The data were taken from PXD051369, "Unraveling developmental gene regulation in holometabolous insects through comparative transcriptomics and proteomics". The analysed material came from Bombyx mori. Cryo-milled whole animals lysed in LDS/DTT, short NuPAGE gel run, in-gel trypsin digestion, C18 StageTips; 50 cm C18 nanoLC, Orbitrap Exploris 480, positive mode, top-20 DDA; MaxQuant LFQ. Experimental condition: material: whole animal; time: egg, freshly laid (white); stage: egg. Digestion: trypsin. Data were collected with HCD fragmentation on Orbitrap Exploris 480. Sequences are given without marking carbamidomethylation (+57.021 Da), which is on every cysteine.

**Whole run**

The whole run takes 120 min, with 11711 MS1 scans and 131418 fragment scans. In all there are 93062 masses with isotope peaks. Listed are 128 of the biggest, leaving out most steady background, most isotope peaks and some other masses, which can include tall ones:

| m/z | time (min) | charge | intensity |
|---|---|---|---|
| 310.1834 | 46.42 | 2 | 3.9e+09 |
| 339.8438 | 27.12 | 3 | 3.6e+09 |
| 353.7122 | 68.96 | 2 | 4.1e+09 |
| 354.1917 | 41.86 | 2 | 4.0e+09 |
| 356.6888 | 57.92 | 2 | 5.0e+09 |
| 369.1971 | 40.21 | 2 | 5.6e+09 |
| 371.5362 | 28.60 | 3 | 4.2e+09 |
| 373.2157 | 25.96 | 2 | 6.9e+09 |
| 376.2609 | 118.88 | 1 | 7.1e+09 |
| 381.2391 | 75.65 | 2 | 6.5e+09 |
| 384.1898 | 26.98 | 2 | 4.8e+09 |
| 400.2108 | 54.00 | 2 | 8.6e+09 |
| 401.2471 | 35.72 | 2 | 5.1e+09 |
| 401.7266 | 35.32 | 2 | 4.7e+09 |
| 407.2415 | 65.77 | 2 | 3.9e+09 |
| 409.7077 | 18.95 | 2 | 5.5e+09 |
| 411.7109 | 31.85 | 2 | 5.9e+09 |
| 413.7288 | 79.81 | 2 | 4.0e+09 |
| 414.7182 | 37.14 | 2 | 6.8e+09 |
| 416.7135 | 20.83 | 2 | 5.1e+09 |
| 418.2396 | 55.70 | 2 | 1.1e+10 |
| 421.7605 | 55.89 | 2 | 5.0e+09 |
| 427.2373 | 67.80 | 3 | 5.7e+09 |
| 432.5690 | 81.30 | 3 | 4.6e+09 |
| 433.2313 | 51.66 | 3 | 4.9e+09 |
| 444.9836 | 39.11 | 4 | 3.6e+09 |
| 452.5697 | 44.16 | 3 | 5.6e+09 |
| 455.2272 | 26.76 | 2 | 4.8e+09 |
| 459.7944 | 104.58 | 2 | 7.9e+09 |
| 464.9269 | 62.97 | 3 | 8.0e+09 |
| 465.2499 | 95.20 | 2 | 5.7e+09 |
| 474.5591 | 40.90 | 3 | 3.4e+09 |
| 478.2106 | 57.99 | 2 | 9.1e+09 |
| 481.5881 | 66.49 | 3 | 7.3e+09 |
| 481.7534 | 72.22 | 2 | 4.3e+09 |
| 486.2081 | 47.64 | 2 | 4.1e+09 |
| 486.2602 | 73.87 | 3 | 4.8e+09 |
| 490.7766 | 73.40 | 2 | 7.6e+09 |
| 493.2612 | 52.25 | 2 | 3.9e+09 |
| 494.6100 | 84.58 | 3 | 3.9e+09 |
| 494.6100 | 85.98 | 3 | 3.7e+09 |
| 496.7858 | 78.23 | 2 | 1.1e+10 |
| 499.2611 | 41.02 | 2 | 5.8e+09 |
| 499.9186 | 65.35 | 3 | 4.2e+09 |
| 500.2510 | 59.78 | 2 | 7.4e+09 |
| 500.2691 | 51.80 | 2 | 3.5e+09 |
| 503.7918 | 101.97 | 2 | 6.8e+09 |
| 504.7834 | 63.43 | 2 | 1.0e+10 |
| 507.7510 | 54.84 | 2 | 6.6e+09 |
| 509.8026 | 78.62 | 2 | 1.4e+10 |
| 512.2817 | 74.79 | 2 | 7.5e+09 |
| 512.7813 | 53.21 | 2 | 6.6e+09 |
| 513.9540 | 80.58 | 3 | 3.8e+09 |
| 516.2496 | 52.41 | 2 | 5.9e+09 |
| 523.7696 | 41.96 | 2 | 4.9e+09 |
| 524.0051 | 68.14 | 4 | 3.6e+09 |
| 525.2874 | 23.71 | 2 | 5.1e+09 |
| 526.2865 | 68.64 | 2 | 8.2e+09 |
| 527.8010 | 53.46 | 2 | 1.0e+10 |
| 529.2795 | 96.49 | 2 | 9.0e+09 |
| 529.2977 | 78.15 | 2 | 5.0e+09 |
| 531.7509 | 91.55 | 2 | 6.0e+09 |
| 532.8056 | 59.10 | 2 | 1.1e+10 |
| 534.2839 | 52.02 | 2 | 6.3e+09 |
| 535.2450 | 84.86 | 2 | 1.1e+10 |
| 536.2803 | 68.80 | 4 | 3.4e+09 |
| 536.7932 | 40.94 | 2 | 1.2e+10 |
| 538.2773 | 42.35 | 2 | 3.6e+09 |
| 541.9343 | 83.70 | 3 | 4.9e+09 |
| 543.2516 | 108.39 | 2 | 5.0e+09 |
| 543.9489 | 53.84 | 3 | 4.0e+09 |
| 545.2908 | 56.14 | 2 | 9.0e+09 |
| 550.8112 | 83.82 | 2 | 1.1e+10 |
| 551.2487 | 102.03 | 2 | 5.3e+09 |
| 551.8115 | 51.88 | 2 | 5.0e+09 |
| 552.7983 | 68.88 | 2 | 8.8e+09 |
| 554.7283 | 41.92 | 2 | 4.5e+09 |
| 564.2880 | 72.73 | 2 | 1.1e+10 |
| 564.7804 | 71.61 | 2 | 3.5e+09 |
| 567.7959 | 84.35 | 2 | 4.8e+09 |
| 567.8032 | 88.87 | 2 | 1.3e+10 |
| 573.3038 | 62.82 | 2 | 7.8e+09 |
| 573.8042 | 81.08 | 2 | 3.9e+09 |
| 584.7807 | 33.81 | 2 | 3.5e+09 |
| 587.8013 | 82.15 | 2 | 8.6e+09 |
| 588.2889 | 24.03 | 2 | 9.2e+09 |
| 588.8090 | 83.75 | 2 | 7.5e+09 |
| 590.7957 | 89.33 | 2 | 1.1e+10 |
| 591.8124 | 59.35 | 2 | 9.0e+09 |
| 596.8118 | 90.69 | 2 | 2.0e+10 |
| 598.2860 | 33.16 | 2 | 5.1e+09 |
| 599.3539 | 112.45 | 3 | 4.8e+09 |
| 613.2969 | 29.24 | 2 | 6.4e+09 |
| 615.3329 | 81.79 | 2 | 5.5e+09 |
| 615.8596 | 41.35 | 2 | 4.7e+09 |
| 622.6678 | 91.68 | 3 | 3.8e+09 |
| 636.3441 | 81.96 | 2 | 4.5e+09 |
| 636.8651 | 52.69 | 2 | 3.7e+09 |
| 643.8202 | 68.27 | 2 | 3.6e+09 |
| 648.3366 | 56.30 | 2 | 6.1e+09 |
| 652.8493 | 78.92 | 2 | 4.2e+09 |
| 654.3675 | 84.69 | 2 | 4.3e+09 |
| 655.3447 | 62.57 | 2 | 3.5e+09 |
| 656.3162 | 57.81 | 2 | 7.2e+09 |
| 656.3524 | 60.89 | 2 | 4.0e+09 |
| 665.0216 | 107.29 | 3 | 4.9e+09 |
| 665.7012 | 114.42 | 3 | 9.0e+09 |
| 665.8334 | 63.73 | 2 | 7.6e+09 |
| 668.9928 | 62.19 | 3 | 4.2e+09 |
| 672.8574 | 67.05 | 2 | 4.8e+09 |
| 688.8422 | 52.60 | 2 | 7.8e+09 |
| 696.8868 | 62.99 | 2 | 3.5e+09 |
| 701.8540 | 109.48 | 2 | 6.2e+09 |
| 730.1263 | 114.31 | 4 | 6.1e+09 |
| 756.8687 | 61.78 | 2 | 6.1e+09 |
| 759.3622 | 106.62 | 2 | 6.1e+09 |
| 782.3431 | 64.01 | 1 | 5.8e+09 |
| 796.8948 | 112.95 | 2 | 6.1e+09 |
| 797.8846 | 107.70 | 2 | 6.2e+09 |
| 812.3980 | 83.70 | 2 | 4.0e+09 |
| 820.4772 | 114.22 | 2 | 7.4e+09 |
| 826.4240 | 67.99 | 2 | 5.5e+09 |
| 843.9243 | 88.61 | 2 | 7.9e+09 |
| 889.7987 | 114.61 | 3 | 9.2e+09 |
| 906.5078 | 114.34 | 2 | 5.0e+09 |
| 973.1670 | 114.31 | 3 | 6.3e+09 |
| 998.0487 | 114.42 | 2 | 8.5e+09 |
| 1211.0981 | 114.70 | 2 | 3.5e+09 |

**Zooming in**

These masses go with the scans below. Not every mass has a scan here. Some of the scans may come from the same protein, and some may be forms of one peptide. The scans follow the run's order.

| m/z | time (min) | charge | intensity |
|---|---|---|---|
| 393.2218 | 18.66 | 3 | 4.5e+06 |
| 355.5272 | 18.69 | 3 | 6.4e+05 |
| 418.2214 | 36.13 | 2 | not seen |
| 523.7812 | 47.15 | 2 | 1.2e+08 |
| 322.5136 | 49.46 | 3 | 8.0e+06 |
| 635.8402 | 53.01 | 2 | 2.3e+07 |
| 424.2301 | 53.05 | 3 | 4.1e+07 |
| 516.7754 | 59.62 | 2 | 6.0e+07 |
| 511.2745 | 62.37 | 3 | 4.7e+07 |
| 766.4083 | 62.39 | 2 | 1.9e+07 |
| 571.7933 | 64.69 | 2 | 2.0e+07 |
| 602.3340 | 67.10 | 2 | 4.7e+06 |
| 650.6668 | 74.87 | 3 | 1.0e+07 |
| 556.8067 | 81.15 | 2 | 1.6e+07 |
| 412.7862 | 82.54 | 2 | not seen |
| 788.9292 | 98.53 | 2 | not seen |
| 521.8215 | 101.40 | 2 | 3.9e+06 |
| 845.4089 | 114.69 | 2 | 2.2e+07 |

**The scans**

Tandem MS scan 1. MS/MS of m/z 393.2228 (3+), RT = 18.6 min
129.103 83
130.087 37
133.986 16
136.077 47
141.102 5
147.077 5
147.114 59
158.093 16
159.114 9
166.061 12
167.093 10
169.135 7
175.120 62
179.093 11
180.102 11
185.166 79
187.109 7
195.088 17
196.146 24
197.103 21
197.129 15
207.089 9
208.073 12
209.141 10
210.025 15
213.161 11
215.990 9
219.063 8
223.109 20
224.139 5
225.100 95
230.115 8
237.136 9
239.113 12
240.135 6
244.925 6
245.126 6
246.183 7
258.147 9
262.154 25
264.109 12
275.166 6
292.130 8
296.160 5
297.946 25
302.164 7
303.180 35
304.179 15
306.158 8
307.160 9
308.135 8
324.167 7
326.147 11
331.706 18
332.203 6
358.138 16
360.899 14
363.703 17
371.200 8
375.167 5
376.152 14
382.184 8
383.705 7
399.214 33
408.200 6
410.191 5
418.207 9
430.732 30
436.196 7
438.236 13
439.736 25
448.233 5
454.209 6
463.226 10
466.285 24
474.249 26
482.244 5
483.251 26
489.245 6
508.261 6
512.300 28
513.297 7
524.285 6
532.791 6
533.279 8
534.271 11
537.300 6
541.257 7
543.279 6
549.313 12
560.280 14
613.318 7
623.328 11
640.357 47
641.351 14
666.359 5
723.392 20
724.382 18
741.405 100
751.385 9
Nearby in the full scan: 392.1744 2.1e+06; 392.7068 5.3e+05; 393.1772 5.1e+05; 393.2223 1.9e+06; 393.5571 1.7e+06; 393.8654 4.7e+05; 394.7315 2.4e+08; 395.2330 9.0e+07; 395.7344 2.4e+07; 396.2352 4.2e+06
Fragment matches: 175.120 = y1 +R | 262.154 = y2 +S | 399.214 = y3 +H | 512.300 = y4 +I | 640.357 = y5 +Q | 741.405 = y6 +T | 371.200 = y6 2+ | 439.736 = y7 2+ +H | 483.251 = y8 2+ +S | 532.791 = y9 2+ +V | 213.161 = b2 +IV | 666.359 = b6 | 158.093 = y1-NH3 | 245.126 = y2-NH3 | 382.184 = y3-NH3 | 623.328 = y5-NH3 | 723.392 = y6-H2O | 724.382 = y6-NH3 | 430.732 = y7-H2O 2+ | 474.249 = y8-H2O 2+ | 185.166 = a2 | 306.158 = int(VSH-H2O) | 308.135 = int(SHT-H2O) | 324.167 = int(VSH) | 326.147 = int(SHT) | 454.209 = int(SHTQ)
Candidates, best first: {"IVSHTQIHSR": "near certain, 99%"}
Source protein: Phospholipase A-2-activating protein (A0A8R1WKP8)

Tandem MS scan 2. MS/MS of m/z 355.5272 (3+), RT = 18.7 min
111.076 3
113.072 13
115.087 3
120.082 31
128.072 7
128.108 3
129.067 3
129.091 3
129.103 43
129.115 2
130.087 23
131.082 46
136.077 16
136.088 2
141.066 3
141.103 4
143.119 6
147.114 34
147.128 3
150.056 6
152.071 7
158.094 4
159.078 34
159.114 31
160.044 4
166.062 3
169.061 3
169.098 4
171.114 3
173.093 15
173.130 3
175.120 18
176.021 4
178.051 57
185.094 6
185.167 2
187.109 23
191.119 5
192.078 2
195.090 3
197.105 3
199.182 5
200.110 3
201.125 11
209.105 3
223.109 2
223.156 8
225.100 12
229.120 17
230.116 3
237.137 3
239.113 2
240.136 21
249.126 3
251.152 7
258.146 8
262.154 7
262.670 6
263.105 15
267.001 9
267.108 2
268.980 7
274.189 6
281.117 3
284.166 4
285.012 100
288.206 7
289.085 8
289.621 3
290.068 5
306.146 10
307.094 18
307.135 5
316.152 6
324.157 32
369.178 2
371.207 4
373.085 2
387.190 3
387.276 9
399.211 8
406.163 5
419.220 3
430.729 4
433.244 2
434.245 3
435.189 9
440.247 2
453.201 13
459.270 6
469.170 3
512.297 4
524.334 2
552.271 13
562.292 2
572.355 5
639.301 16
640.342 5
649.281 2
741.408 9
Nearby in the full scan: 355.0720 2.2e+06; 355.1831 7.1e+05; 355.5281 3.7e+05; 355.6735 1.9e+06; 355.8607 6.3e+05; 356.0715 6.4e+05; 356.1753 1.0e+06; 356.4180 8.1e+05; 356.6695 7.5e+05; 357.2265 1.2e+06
Relative to scan 1, the neutral mass is about 113.09 Da lighter. The two peak together, so the shorter may have broken off the longer in the ion source. Recurring here: scan 1's y1, y2, y3, y4, y6 and y6 2+.
Fragment matches: 175.120 = y1 +R | 262.154 = y2 +S | 399.211 = y3 +H | 200.110 = y3 2+ | 512.297 = y4 +I | 741.408 = y6 +TQ | 371.207 = y6 2+ | 187.109 = b2 +VS | 158.094 = y1-NH3 | 430.729 = y7-H2O 2+ | 169.098 = b2-H2O | 159.114 = a2 | 129.115 = imm. R
Candidates, best first: {"VSHTQIHSR": "likely, 80%", "something unlisted": "long shot, 20%"}
Source protein: Phospholipase A-2-activating protein (A0A8R1WKP8), if the peptide is right

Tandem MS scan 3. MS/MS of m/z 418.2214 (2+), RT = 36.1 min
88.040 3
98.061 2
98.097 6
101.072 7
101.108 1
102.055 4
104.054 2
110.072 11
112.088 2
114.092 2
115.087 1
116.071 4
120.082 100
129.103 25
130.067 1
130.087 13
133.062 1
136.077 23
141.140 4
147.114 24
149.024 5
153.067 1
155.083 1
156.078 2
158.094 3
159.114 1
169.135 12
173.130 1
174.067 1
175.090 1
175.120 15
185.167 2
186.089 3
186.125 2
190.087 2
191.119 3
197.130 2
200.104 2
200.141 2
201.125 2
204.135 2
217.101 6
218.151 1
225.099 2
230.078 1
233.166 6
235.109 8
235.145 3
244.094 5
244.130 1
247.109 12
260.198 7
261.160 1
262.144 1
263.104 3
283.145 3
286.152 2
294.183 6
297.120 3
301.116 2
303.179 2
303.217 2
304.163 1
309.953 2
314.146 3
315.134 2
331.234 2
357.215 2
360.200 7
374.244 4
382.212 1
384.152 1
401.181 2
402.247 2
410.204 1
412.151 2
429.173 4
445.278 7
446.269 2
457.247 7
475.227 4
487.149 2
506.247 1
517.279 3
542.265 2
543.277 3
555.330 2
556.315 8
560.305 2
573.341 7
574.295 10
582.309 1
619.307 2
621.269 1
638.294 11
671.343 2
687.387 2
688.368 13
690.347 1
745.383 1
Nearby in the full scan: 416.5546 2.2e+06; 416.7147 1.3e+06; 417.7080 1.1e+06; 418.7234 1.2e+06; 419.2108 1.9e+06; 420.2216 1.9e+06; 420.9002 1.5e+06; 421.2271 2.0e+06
Fragment matches: 147.114 = y1 +K | 260.198 = y2 +I | 374.244 = y3 +N | 445.278 = y4 +A | 573.341 = y5 +Q | 688.368 = y6 +D | 263.104 = b2 +FD | 129.103 = y1-H2O | 130.087 = y1-NH3 | 357.215 = y3-NH3 | 556.315 = y5-NH3 | 671.343 = y6-NH3 | 235.109 = a2 | 314.146 = int(QAN) | 315.134 = int(DQA) | 429.173 = int(DQAN) | 88.040 = imm. D | 101.072 = imm. Q | 101.108 = imm. K | 120.082 = imm. F
Candidates, best first: {"FDQANIK": "near certain, 99%"}
Source protein: Phospholipase A-2-activating protein (A0A8R1WKP8)

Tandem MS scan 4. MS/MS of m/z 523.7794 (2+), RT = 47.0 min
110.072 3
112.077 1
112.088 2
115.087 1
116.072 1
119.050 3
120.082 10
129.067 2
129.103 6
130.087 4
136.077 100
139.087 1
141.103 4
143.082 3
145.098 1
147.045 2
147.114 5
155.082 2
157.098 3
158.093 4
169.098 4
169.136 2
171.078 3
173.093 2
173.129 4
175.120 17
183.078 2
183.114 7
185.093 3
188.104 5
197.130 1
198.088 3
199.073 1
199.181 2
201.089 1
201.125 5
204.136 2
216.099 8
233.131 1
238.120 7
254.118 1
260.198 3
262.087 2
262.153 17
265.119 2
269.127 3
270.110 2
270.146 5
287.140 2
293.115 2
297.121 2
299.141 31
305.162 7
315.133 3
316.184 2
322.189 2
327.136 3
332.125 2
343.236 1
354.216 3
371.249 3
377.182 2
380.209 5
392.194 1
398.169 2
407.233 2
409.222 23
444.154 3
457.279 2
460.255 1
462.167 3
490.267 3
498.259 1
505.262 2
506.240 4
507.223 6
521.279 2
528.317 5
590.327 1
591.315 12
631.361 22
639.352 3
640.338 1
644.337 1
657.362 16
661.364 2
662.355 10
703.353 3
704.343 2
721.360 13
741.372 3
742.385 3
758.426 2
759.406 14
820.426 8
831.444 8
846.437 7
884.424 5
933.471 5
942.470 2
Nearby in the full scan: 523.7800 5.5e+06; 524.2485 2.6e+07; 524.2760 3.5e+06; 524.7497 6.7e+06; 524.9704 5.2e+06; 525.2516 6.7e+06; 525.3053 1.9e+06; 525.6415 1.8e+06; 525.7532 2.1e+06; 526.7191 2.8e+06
Fragment matches: -
Candidates, best first: unassigned

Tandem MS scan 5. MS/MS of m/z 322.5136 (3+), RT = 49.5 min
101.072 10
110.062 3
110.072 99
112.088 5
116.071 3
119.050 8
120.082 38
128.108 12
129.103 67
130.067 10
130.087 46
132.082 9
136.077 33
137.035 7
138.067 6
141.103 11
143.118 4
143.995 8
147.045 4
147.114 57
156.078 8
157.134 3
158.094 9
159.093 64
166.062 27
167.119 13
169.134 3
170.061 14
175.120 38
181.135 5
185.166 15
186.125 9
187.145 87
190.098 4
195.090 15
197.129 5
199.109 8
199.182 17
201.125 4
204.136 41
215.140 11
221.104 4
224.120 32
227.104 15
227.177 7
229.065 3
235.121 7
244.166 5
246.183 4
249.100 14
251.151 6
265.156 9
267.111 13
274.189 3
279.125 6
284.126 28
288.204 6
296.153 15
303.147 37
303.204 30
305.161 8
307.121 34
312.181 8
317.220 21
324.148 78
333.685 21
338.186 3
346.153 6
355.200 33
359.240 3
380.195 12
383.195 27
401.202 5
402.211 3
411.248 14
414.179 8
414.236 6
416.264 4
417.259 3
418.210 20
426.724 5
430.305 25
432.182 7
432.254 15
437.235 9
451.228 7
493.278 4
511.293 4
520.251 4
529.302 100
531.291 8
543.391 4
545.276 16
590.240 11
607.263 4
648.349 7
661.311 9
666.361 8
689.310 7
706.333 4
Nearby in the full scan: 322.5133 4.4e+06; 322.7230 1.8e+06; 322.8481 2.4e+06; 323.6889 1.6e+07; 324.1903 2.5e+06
Fragment matches: 147.114 = y1 +K | 246.183 = y2 +V | 303.204 = y3 +G | 432.254 = y4 +E | 529.302 = y5 +P | 265.156 = y5 2+ | 666.361 = y6 +H | 333.685 = y6 2+ | 426.724 = y7 2+ +W | 437.235 = b3 +LWH | 129.103 = y1-H2O | 130.087 = y1-NH3 | 414.236 = y4-H2O | 511.293 = y5-H2O | 648.349 = y6-H2O | 418.210 = y7-NH3 2+ | 401.202 = b7-H2O 2+ | 284.126 = int(PEG) | 383.195 = int(PEGV) | 110.072 = imm. H | 159.093 = imm. W
Candidates, best first: {"LWHPEGVK": "near certain, 99%"}
Source protein: Phospholipase A-2-activating protein (A0A8R1WKP8)

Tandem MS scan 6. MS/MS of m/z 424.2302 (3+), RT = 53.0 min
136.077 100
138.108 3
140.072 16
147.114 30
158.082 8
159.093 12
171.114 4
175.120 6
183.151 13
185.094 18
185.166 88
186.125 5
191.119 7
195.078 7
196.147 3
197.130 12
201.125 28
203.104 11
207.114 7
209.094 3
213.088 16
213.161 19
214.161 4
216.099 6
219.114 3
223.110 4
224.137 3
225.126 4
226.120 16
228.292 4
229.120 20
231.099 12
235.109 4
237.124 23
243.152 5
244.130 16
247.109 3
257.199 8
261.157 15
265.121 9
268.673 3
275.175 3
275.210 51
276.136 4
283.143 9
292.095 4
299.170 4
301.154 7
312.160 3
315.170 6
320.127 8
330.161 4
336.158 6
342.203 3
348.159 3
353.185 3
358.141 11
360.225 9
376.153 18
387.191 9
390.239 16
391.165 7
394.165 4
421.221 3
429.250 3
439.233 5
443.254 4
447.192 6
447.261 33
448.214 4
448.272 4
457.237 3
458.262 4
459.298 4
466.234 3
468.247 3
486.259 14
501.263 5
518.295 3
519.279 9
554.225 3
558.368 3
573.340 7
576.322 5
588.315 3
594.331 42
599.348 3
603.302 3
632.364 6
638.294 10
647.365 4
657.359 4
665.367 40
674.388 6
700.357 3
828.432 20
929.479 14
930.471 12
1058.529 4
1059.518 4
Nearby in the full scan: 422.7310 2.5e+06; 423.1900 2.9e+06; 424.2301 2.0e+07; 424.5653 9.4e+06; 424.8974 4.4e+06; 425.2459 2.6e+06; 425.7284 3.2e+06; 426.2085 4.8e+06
Fragment matches: 147.114 = y1 +K | 275.210 = y2 +K | 138.108 = y2 2+ | 390.239 = y3 +D | 447.261 = y4 +G | 224.137 = y4 2+ | 594.331 = y5 +F | 665.367 = y6 +A | 828.432 = y7 +Y | 929.479 = y8 +T | 1058.529 = y9 +E | 213.161 = b2 +LV | 342.203 = b3 +E | 443.254 = b4 +T | 257.199 = y2-H2O | 429.250 = y4-H2O | 576.322 = y5-H2O | 588.315 = b5-H2O | 185.166 = a2 | 191.119 = int(AF-CO) | 201.125 = int(VE-CO) | 203.104 = int(ET-CO) | 207.114 = int(YA-CO) | 213.088 = int(ET-H2O) | 219.114 = int(AF) | 229.120 = int(VE) | 231.099 = int(ET) | 235.109 = int(YA) | 237.124 = int(TY-CO) | 244.130 = int(DK) | 247.109 = int(TY-H2O) | 265.121 = int(TY) | 276.136 = int(AFG) | 301.154 = int(GDK) | 320.127 = int(FGD) | 336.158 = int(TYA) | 376.153 = int(ETY-H2O) | 391.165 = int(AFGD) | 394.165 = int(ETY) | 136.077 = imm. Y
Candidates, best first: {"LVETYAFGDKK": "near certain, 99%"}
Source protein: Translationally-controlled tumor protein homolog (Tctp, Q75VN3)

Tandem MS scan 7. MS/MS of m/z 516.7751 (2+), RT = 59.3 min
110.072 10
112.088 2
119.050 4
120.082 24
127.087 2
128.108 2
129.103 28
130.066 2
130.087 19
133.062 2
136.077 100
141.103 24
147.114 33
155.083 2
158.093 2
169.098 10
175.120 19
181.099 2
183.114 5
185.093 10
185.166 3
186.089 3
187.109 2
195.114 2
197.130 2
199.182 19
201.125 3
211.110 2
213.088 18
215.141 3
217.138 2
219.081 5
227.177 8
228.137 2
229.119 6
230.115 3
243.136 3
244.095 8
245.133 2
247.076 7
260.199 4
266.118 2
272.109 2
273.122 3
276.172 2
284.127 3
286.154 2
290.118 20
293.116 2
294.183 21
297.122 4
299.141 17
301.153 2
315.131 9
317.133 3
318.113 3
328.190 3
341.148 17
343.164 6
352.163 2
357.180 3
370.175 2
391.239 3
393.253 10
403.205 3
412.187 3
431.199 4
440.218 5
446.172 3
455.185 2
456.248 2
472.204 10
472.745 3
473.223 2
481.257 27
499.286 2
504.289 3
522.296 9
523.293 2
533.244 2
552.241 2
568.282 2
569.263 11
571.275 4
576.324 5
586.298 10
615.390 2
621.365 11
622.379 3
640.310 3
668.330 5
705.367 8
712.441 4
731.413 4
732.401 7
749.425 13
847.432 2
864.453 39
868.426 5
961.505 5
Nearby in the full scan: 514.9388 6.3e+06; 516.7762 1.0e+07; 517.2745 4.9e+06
Fragment matches: 147.114 = y1 +K | 294.183 = y2 +F | 393.253 = y3 +V | 522.296 = y4 +E | 621.365 = y5 +V | 749.425 = y6 +Q | 864.453 = y7 +D | 961.505 = y8 +P | 481.257 = y8 2+ | 169.098 = b2 +AP | 284.127 = b3 +D | 412.187 = b4 +Q | 129.103 = y1-H2O | 130.087 = y1-NH3 | 276.172 = y2-H2O | 504.289 = y4-H2O | 731.413 = y6-H2O | 732.401 = y6-NH3 | 847.432 = y7-NH3 | 472.745 = y8-NH3 2+ | 266.118 = b3-H2O | 868.426 = b8-H2O | 141.103 = a2 | 328.190 = int(VEV) | 341.148 = int(PDQ) | 343.164 = int(DQV) | 357.180 = int(QVE) | 440.218 = int(PDQV) | 456.248 = int(QVEV) | 472.204 = int(DQVE) | 569.263 = int(PDQVE) | 668.330 = int(PDQVEV) | 120.082 = imm. F
Candidates, best first: {"APDQVEVFK": "near certain, 99%"}
Source protein: Translationally-controlled tumor protein homolog (Tctp, Q75VN3)

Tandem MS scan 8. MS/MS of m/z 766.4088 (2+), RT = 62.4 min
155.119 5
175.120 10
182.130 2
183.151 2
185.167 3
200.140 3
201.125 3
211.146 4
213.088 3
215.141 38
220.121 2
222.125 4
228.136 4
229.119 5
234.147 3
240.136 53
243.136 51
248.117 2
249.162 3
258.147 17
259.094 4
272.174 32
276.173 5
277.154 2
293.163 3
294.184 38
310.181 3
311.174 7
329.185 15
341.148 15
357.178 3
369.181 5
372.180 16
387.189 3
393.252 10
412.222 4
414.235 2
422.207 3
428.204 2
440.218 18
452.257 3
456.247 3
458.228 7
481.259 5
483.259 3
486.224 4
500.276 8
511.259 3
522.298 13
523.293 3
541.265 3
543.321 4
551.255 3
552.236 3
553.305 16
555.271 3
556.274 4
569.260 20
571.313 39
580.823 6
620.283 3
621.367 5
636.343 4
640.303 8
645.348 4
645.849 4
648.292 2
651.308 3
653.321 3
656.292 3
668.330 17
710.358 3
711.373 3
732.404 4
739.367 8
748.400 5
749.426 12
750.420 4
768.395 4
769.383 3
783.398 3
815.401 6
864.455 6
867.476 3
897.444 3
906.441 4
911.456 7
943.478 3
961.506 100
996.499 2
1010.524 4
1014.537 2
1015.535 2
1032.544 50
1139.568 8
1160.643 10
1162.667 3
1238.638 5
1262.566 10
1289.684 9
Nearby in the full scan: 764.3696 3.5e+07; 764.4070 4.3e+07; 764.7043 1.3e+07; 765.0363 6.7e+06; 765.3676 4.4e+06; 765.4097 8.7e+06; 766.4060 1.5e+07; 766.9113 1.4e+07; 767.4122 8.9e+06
Against scan 7, this peptide measures about 499.27 Da heavier. Recurring here: that scan's y2, y3, y4, y5, y6, y7, y8 and y8 2+. Moved by the same mass: scan 7's b3 to 783.398 (b7 here), b4 to 911.456 (b8 here).
Fragment matches: 294.184 = y2 +FK | 393.252 = y3 +V | 522.298 = y4 +E | 621.367 = y5 +V | 749.426 = y6 +Q | 864.455 = y7 +D | 961.506 = y8 +P | 481.259 = y8 2+ | 1032.544 = y9 +A | 1160.643 = y10 +K | 580.823 = y10 2+ | 1289.684 = y11 +E | 645.348 = y11 2+ | 243.136 = b2 +LE | 372.180 = b3 +E | 500.276 = b4 +K | 571.313 = b5 +A | 783.398 = b7 +PD | 911.456 = b8 +Q | 1010.524 = b9 +V | 1139.568 = b10 +E | 1238.638 = b11 +V | 276.173 = y2-H2O | 277.154 = y2-NH3 | 732.404 = y6-NH3 | 1014.537 = y9-H2O | 636.343 = y11-H2O 2+ | 553.305 = b5-H2O | 215.141 = a2 | 543.321 = a5 | 200.140 = int(KA) | 201.125 = int(VE-CO) | 213.088 = int(PD) | 228.136 = int(QV) | 229.119 = int(VE) | 240.136 = int(EK-H2O) | 258.147 = int(EK) | 259.094 = int(EE) | 311.174 = int(EKA-H2O) | 329.185 = int(EKA) | 341.148 = int(PDQ) | 357.178 = int(QVE) | 369.181 = int(EEK-H2O) | 387.189 = int(EEK) | 412.222 = int(KAPD) | 440.218 = int(PDQV) | 456.247 = int(QVEV) | 458.228 = int(EEKA) | 569.260 = int(PDQVE) | 668.330 = int(PDQVEV) | 645.849 = y11 2+ iso1 | 1015.535 = y9-H2O iso1
Candidates, best first: {"LEEKAPDQVEVFK": "near certain, 99%"}
Source protein: Translationally-controlled tumor protein homolog (Tctp, Q75VN3)

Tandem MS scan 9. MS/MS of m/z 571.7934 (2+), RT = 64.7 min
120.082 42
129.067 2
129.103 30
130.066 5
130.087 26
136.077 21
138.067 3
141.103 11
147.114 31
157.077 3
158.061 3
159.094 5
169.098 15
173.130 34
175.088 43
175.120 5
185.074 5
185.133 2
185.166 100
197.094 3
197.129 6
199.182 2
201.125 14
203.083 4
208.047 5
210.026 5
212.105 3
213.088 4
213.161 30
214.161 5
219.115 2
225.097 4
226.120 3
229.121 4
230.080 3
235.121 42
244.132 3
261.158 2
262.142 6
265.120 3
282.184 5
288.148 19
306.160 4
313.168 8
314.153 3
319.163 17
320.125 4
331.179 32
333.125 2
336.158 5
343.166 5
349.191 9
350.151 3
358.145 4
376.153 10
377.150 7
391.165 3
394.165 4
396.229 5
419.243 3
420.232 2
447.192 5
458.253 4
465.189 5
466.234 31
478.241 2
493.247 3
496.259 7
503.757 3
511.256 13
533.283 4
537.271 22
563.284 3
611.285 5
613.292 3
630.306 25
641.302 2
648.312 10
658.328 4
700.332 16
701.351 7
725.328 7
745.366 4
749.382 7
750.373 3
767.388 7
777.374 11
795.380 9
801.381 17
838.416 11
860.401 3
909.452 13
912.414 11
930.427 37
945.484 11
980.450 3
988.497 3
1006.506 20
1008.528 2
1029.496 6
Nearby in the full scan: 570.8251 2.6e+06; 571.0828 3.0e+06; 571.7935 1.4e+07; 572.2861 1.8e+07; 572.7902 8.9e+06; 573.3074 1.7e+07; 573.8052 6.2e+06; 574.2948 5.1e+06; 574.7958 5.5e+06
Against scan 6, this peptide measures about 128.10 Da lighter. Shared peaks include that scan's b2 and y1. Shifted by that mass: that scan's y3 to 262.142 (y2 here), y4 to 319.163 (y3 here), y5 to 466.234 (y4 here), y6 to 537.271 (y5 here), y7 to 700.332 (y6 here).
Fragment matches: 147.114 = y1 +K | 262.142 = y2 +D | 319.163 = y3 +G | 466.234 = y4 +F | 537.271 = y5 +A | 700.332 = y6 +Y | 801.381 = y7 +T | 930.427 = y8 +E | 1029.496 = y9 +V | 213.161 = b2 +LV | 129.103 = y1-H2O | 130.087 = y1-NH3 | 244.132 = y2-H2O | 912.414 = y8-H2O | 185.166 = a2 | 563.284 = precursor-NH3 2+ | 320.125 = int(FGD) | 336.158 = int(TYA) | 376.153 = int(ETY-H2O) | 391.165 = int(AFGD) | 394.165 = int(ETY) | 120.082 = imm. F | 136.077 = imm. Y
Candidates, best first: {"LVETYAFGDK": "near certain, 99%"}
Source protein: Translationally-controlled tumor protein homolog (Tctp, Q75VN3)

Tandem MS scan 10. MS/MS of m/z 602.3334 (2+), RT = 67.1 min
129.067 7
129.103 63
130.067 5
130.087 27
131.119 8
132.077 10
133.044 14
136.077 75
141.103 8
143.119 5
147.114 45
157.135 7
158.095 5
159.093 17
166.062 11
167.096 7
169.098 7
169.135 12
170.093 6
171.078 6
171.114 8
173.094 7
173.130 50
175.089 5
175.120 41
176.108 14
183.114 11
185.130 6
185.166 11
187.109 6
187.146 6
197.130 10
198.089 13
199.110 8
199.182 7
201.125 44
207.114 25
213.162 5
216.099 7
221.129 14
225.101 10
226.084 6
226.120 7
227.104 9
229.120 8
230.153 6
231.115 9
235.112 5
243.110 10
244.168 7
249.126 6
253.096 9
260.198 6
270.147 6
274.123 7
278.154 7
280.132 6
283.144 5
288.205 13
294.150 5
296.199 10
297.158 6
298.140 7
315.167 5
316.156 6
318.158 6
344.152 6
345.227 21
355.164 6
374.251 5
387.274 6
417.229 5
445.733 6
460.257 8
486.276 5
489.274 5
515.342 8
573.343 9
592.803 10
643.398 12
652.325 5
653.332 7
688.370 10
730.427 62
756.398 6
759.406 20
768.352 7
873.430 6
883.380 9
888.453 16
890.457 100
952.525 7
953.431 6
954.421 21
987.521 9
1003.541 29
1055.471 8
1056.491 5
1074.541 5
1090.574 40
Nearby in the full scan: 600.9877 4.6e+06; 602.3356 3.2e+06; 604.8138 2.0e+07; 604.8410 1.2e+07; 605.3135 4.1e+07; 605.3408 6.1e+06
Fragment matches: 175.120 = y1 +R | 288.205 = y2 +L | 387.274 = y3 +V | 643.398 = y5 +QQ | 730.427 = y6 +S | 890.457 = y7 +C | 445.733 = y7 2+ | 1003.541 = y8 +I | 1090.574 = y9 +S | 201.125 = b2 +IS | 158.095 = y1-NH3 | 873.430 = y7-NH3 | 183.114 = b2-H2O | 296.199 = b3-H2O | 173.130 = a2 | 133.044 = imm. C(cam)
Candidates, best first: {"ISICSQQVLR": "near certain, 99%"}
Source protein: Phospholipase A-2-activating protein (A0A8R1WKP8)

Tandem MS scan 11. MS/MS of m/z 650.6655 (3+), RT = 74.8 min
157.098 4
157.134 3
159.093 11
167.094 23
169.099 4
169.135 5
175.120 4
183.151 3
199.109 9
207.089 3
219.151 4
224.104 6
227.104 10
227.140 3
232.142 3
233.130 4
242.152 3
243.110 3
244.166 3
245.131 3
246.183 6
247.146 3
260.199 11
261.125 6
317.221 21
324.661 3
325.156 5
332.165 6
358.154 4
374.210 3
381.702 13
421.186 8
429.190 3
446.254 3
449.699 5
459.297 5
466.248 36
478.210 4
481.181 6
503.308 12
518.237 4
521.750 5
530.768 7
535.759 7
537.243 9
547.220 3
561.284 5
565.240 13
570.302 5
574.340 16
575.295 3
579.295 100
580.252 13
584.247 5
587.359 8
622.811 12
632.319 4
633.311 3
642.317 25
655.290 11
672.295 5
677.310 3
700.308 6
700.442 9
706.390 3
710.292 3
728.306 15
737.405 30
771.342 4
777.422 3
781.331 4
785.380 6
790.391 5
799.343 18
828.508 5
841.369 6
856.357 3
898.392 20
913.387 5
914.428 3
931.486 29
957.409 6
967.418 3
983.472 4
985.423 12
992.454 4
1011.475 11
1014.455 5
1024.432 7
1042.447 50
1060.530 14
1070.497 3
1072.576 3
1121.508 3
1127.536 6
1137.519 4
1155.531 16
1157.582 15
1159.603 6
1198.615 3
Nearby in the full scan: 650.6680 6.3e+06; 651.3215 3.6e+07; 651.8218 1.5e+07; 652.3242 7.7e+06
Fragment matches: 246.183 = y2 +VK | 459.297 = y4 +NV | 587.359 = y5 +Q | 700.442 = y6 +L | 828.508 = y7 +Q | 1072.576 = y9 +DE | 1159.603 = y10 +S | 157.098 = b2 +VG | 580.252 = b6 | 677.310 = b7 +P | 790.391 = b8 +L | 992.454 = b10 +SD | 1121.508 = b11 +E
Candidates, best first: {"VGDGHNPLSDEQLQNVVK at M+1": "very likely, 90%"}
Source protein: Phospholipase A-2-activating protein (A0A8R1WKP8)

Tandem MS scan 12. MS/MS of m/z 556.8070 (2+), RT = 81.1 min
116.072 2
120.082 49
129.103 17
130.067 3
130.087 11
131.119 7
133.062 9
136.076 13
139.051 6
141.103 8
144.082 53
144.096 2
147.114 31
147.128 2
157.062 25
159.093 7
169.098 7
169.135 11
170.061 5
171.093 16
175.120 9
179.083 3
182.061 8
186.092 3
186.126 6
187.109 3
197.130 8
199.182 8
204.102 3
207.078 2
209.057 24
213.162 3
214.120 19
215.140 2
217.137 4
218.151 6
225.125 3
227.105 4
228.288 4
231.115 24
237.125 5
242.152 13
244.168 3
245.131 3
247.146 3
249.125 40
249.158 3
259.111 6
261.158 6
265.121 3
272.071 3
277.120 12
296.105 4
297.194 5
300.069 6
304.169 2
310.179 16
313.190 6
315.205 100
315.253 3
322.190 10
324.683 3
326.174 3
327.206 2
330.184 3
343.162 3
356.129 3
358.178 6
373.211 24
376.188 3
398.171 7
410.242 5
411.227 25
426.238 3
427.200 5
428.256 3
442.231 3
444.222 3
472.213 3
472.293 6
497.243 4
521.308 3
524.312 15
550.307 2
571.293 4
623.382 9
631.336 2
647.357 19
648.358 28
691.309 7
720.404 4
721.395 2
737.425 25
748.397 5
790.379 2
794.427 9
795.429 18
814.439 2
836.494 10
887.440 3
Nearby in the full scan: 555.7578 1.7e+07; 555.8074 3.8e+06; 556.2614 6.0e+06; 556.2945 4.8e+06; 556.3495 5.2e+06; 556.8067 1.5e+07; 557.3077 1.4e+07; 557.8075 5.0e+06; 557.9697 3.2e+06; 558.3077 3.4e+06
Fragment matches: 147.114 = y1 +K | 310.179 = y2 +Y | 411.227 = y3 +T | 524.312 = y4 +I | 623.382 = y5 +V | 737.425 = y6 +N | 836.494 = y7 +V | 277.120 = b2 +EF | 376.188 = b3 +V | 129.103 = y1-H2O | 130.087 = y1-NH3 | 720.404 = y6-NH3 | 410.242 = y7-NH3 2+ | 259.111 = b2-H2O | 358.178 = b3-H2O | 571.293 = b5-H2O | 249.125 = a2 | 313.190 = int(VNV) | 327.206 = int(NVI) | 428.256 = int(NVIT) | 120.082 = imm. F | 136.076 = imm. Y
Candidates, best first: {"EFVNVITYK": "near certain, 99%"}
Source protein: Phospholipase A-2-activating protein (A0A8R1WKP8)

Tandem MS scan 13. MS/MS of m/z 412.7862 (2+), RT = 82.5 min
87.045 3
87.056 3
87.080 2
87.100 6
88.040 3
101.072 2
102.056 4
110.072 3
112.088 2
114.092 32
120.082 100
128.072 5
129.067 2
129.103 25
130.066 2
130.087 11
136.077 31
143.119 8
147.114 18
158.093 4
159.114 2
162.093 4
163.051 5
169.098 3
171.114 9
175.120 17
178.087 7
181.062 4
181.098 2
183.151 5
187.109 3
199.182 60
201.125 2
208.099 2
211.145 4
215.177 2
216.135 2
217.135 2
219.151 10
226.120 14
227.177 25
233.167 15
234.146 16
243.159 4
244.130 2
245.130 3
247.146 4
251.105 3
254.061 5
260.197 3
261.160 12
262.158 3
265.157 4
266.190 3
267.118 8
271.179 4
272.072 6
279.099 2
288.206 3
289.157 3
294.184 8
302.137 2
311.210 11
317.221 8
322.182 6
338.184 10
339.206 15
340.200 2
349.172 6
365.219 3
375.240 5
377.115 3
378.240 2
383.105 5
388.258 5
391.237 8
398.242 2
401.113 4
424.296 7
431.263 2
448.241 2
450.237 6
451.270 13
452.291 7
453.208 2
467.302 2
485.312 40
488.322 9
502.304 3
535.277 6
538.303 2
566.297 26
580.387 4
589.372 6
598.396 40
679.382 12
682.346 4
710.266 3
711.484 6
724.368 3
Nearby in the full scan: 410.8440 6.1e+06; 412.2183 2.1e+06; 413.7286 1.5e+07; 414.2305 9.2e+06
Fragment matches: 147.114 = y1 +K | 260.197 = y2 +I | 317.221 = y3 +G | 388.258 = y4 +A | 485.312 = y5 +P | 243.159 = y5 2+ | 598.396 = y6 +L | 711.484 = y7 +I | 227.177 = b2 +LI | 129.103 = y1-H2O | 130.087 = y1-NH3 | 199.182 = a2 | 226.120 = int(PAG) | 339.206 = int(LPAG)
Candidates, best first: {"LILPAGIK": "near certain, 99%"}
Source protein: Venom dipeptidyl peptidase 4 (A0A8R2AMY6)

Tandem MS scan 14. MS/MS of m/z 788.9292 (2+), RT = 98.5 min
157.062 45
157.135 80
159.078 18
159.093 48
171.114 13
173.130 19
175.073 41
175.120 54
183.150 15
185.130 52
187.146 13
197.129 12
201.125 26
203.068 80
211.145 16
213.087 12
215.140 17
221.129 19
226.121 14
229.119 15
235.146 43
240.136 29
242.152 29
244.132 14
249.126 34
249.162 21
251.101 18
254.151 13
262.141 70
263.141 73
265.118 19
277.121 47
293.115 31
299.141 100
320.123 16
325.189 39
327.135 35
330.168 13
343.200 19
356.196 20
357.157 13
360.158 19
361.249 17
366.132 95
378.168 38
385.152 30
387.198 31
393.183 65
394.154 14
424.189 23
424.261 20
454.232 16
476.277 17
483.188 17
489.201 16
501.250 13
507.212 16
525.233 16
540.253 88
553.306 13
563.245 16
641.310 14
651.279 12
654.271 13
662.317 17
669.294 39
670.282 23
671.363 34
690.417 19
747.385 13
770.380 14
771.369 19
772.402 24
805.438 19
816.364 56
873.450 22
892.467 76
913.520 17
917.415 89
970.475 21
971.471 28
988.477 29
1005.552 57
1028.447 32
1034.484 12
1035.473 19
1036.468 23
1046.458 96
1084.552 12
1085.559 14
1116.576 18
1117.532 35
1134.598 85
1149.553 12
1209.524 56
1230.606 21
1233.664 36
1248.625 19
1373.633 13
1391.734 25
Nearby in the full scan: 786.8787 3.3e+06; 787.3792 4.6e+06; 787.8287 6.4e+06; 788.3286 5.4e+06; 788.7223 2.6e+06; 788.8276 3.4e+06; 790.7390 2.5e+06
Fragment matches: 361.249 = y3 +TIK | 476.277 = y4 +D | 690.417 = y6 +TL | 805.438 = y7 +D | 892.467 = y8 +S | 1005.552 = y9 +I | 1134.598 = y10 +E | 1233.664 = y11 +V | 1391.734 = y13 +GT | 185.130 = b2 +AL | 242.152 = b3 +G | 343.200 = b4 +T | 1116.576 = y10-H2O | 325.189 = b4-H2O | 424.261 = b5-H2O | 553.306 = b6-H2O | 157.135 = a2 | 330.168 = int(TVE)
Candidates, best first: {"ALGTVEISDTLDTIK at M+1": "very likely, 90%"}
Source protein: Venom dipeptidyl peptidase 4 (A0A8R2AMY6)

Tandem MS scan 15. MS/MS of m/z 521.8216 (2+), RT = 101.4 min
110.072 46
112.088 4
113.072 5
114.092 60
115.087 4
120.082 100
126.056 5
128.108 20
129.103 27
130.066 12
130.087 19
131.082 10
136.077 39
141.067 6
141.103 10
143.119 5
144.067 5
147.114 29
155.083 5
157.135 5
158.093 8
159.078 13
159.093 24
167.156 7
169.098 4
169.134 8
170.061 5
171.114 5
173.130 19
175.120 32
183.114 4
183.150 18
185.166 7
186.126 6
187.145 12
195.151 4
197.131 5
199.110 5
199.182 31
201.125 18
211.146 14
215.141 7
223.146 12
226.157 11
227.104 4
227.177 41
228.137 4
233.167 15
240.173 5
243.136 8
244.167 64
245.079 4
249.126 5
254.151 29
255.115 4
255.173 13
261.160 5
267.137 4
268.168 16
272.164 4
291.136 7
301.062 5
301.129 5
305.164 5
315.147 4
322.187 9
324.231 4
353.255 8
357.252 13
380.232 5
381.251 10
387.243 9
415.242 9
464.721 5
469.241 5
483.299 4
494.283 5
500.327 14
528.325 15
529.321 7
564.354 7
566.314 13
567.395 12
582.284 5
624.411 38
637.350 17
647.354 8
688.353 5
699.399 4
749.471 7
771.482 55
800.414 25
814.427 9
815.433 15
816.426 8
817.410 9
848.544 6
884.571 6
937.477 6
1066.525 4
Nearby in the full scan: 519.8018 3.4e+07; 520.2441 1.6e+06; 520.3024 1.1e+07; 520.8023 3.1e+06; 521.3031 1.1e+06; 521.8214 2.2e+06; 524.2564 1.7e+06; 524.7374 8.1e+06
Fragment matches: 147.114 = y1 +K | 244.167 = y2 +P | 357.252 = y3 +L | 567.395 = y5 +PI | 624.411 = y6 +G | 771.482 = y7 +F | 884.571 = y8 +I | 159.078 = b2 +AS | 272.164 = b3 +I | 129.103 = y1-H2O | 130.087 = y1-NH3 | 226.157 = y2-H2O | 141.067 = b2-H2O | 254.151 = b3-H2O | 131.082 = a2 | 268.168 = int(GPI) | 324.231 = int(PIL) | 381.251 = int(GPIL) | 120.082 = imm. F
Candidates, best first: {"ASIFGPILPK": "near certain, 99%"}
Source protein: Succinate dehydrogenase [ubiquinone] cytochrome b small subunit (A0A8R2AKP4)

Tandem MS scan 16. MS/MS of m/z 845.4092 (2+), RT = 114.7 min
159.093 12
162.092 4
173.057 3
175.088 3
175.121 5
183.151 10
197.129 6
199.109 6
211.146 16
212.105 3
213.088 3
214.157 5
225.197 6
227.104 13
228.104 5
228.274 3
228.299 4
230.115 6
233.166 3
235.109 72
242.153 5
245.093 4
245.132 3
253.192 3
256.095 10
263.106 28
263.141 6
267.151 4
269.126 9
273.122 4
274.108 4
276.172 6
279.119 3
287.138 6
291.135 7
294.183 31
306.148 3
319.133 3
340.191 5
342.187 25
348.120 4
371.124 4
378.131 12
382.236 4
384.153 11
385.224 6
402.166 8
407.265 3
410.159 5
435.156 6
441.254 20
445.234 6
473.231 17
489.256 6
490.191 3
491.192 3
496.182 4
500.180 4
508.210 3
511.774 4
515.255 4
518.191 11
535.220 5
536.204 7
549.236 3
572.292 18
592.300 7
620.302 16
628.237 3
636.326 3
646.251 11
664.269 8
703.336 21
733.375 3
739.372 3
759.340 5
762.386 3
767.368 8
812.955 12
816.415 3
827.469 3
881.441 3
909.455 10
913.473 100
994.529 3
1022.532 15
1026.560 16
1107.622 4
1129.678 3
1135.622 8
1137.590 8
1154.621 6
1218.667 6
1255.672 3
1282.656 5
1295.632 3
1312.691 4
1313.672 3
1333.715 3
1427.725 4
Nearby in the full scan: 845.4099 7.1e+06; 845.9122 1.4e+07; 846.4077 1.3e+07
Fragment matches: 294.183 = y2 +FK | 441.254 = y3 +F | 572.292 = y4 +M | 703.336 = y5 +M | 816.415 = y6 +I | 913.473 = y7 +P | 1026.560 = y8 +I | 1154.621 = y9 +Q | 1255.672 = y10 +T | 1312.691 = y11 +G | 1427.725 = y12 +D | 263.106 = b2 +DF | 378.131 = b3 +D | 435.156 = b4 +G | 536.204 = b5 +T | 664.269 = b6 +Q | 276.172 = y2-H2O | 1137.590 = y9-NH3 | 245.093 = b2-H2O | 518.191 = b5-H2O | 646.251 = b6-H2O | 759.340 = b7-H2O | 235.109 = a2 | 508.210 = a5 | 173.057 = int(DG) | 183.151 = int(IP-CO) | 211.146 = int(IP) | 212.105 = int(TQ-H2O) | 214.157 = int(QI-CO) | 230.115 = int(TQ) | 242.153 = int(QI) | 256.095 = int(DGT-H2O) | 269.126 = int(GTQ-H2O) | 274.108 = int(DGT) | 279.119 = int(MF) | 287.138 = int(GTQ) | 342.187 = int(PIM) | 402.166 = int(DGTQ) | 410.159 = int(MMF) | 473.231 = int(PIMM) | 620.302 = int(PIMMF) | 767.368 = int(PIMMFF)
Candidates, best first: {"DFDGTQIPIMMFFK": "near certain, 99%"}
Source protein: Translationally-controlled tumor protein homolog (Tctp, Q75VN3)

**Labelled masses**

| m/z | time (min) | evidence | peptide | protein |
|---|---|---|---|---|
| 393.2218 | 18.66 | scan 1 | IVSHTQIHSR | Phospholipase A-2-activating protein (A0A8R1WKP8) |
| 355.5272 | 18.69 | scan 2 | VSHTQIHSR (uncertain) | Phospholipase A-2-activating protein (A0A8R1WKP8), if the peptide is right |
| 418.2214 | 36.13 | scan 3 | FDQANIK | Phospholipase A-2-activating protein (A0A8R1WKP8) |
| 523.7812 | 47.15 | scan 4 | no label | - |
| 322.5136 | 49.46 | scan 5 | LWHPEGVK | Phospholipase A-2-activating protein (A0A8R1WKP8) |
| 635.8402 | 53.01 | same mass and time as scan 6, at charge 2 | LVETYAFGDKK | Tctp |
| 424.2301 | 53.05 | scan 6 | LVETYAFGDKK | Tctp |
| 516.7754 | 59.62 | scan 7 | APDQVEVFK | Tctp |
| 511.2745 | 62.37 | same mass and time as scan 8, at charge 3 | LEEKAPDQVEVFK | Tctp |
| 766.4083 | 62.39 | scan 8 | LEEKAPDQVEVFK | Tctp |
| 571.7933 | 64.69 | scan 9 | LVETYAFGDK | Tctp |
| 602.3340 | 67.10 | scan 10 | ISICSQQVLR | Phospholipase A-2-activating protein (A0A8R1WKP8) |
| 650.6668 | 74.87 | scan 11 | VGDGHNPLSDEQLQNVVK at M+1 | Phospholipase A-2-activating protein (A0A8R1WKP8) |
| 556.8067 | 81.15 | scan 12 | EFVNVITYK | Phospholipase A-2-activating protein (A0A8R1WKP8) |
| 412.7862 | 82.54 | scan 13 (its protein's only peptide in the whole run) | LILPAGIK | Venom dipeptidyl peptidase 4 (A0A8R2AMY6) (rests on one peptide) |
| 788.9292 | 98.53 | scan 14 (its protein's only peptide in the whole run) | ALGTVEISDTLDTIK at M+1 | Venom dipeptidyl peptidase 4 (A0A8R2AMY6) (rests on one peptide) |
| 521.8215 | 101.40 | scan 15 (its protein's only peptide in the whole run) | ASIFGPILPK | Succinate dehydrogenase [ubiquinone] cytochrome b small subunit (A0A8R2AKP4) (rests on one peptide) |
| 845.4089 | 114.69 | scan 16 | DFDGTQIPIMMFFK | Tctp |

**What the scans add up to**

- Scans 1, 3, 5, 10, 11 and 12: 6 peptides of Phospholipase A-2-activating protein (A0A8R1WKP8). These scans cover residues 41-57, 520-526, 539-556, 735-744 and 761-770 of its 772 residues. Scan 2 may belong here too.
- Scans 6, 7, 8, 9 and 16: 5 peptides of Translationally-controlled tumor protein homolog (Tctp, Q75VN3). These scans cover residues 74-84, 101-113 and 151-164 of its 172 residues.
- Scans 13 and 14: 2 peptides of Venom dipeptidyl peptidase 4 (A0A8R2AMY6). These scans cover residues 504-511 and 574-588 of its 740 residues.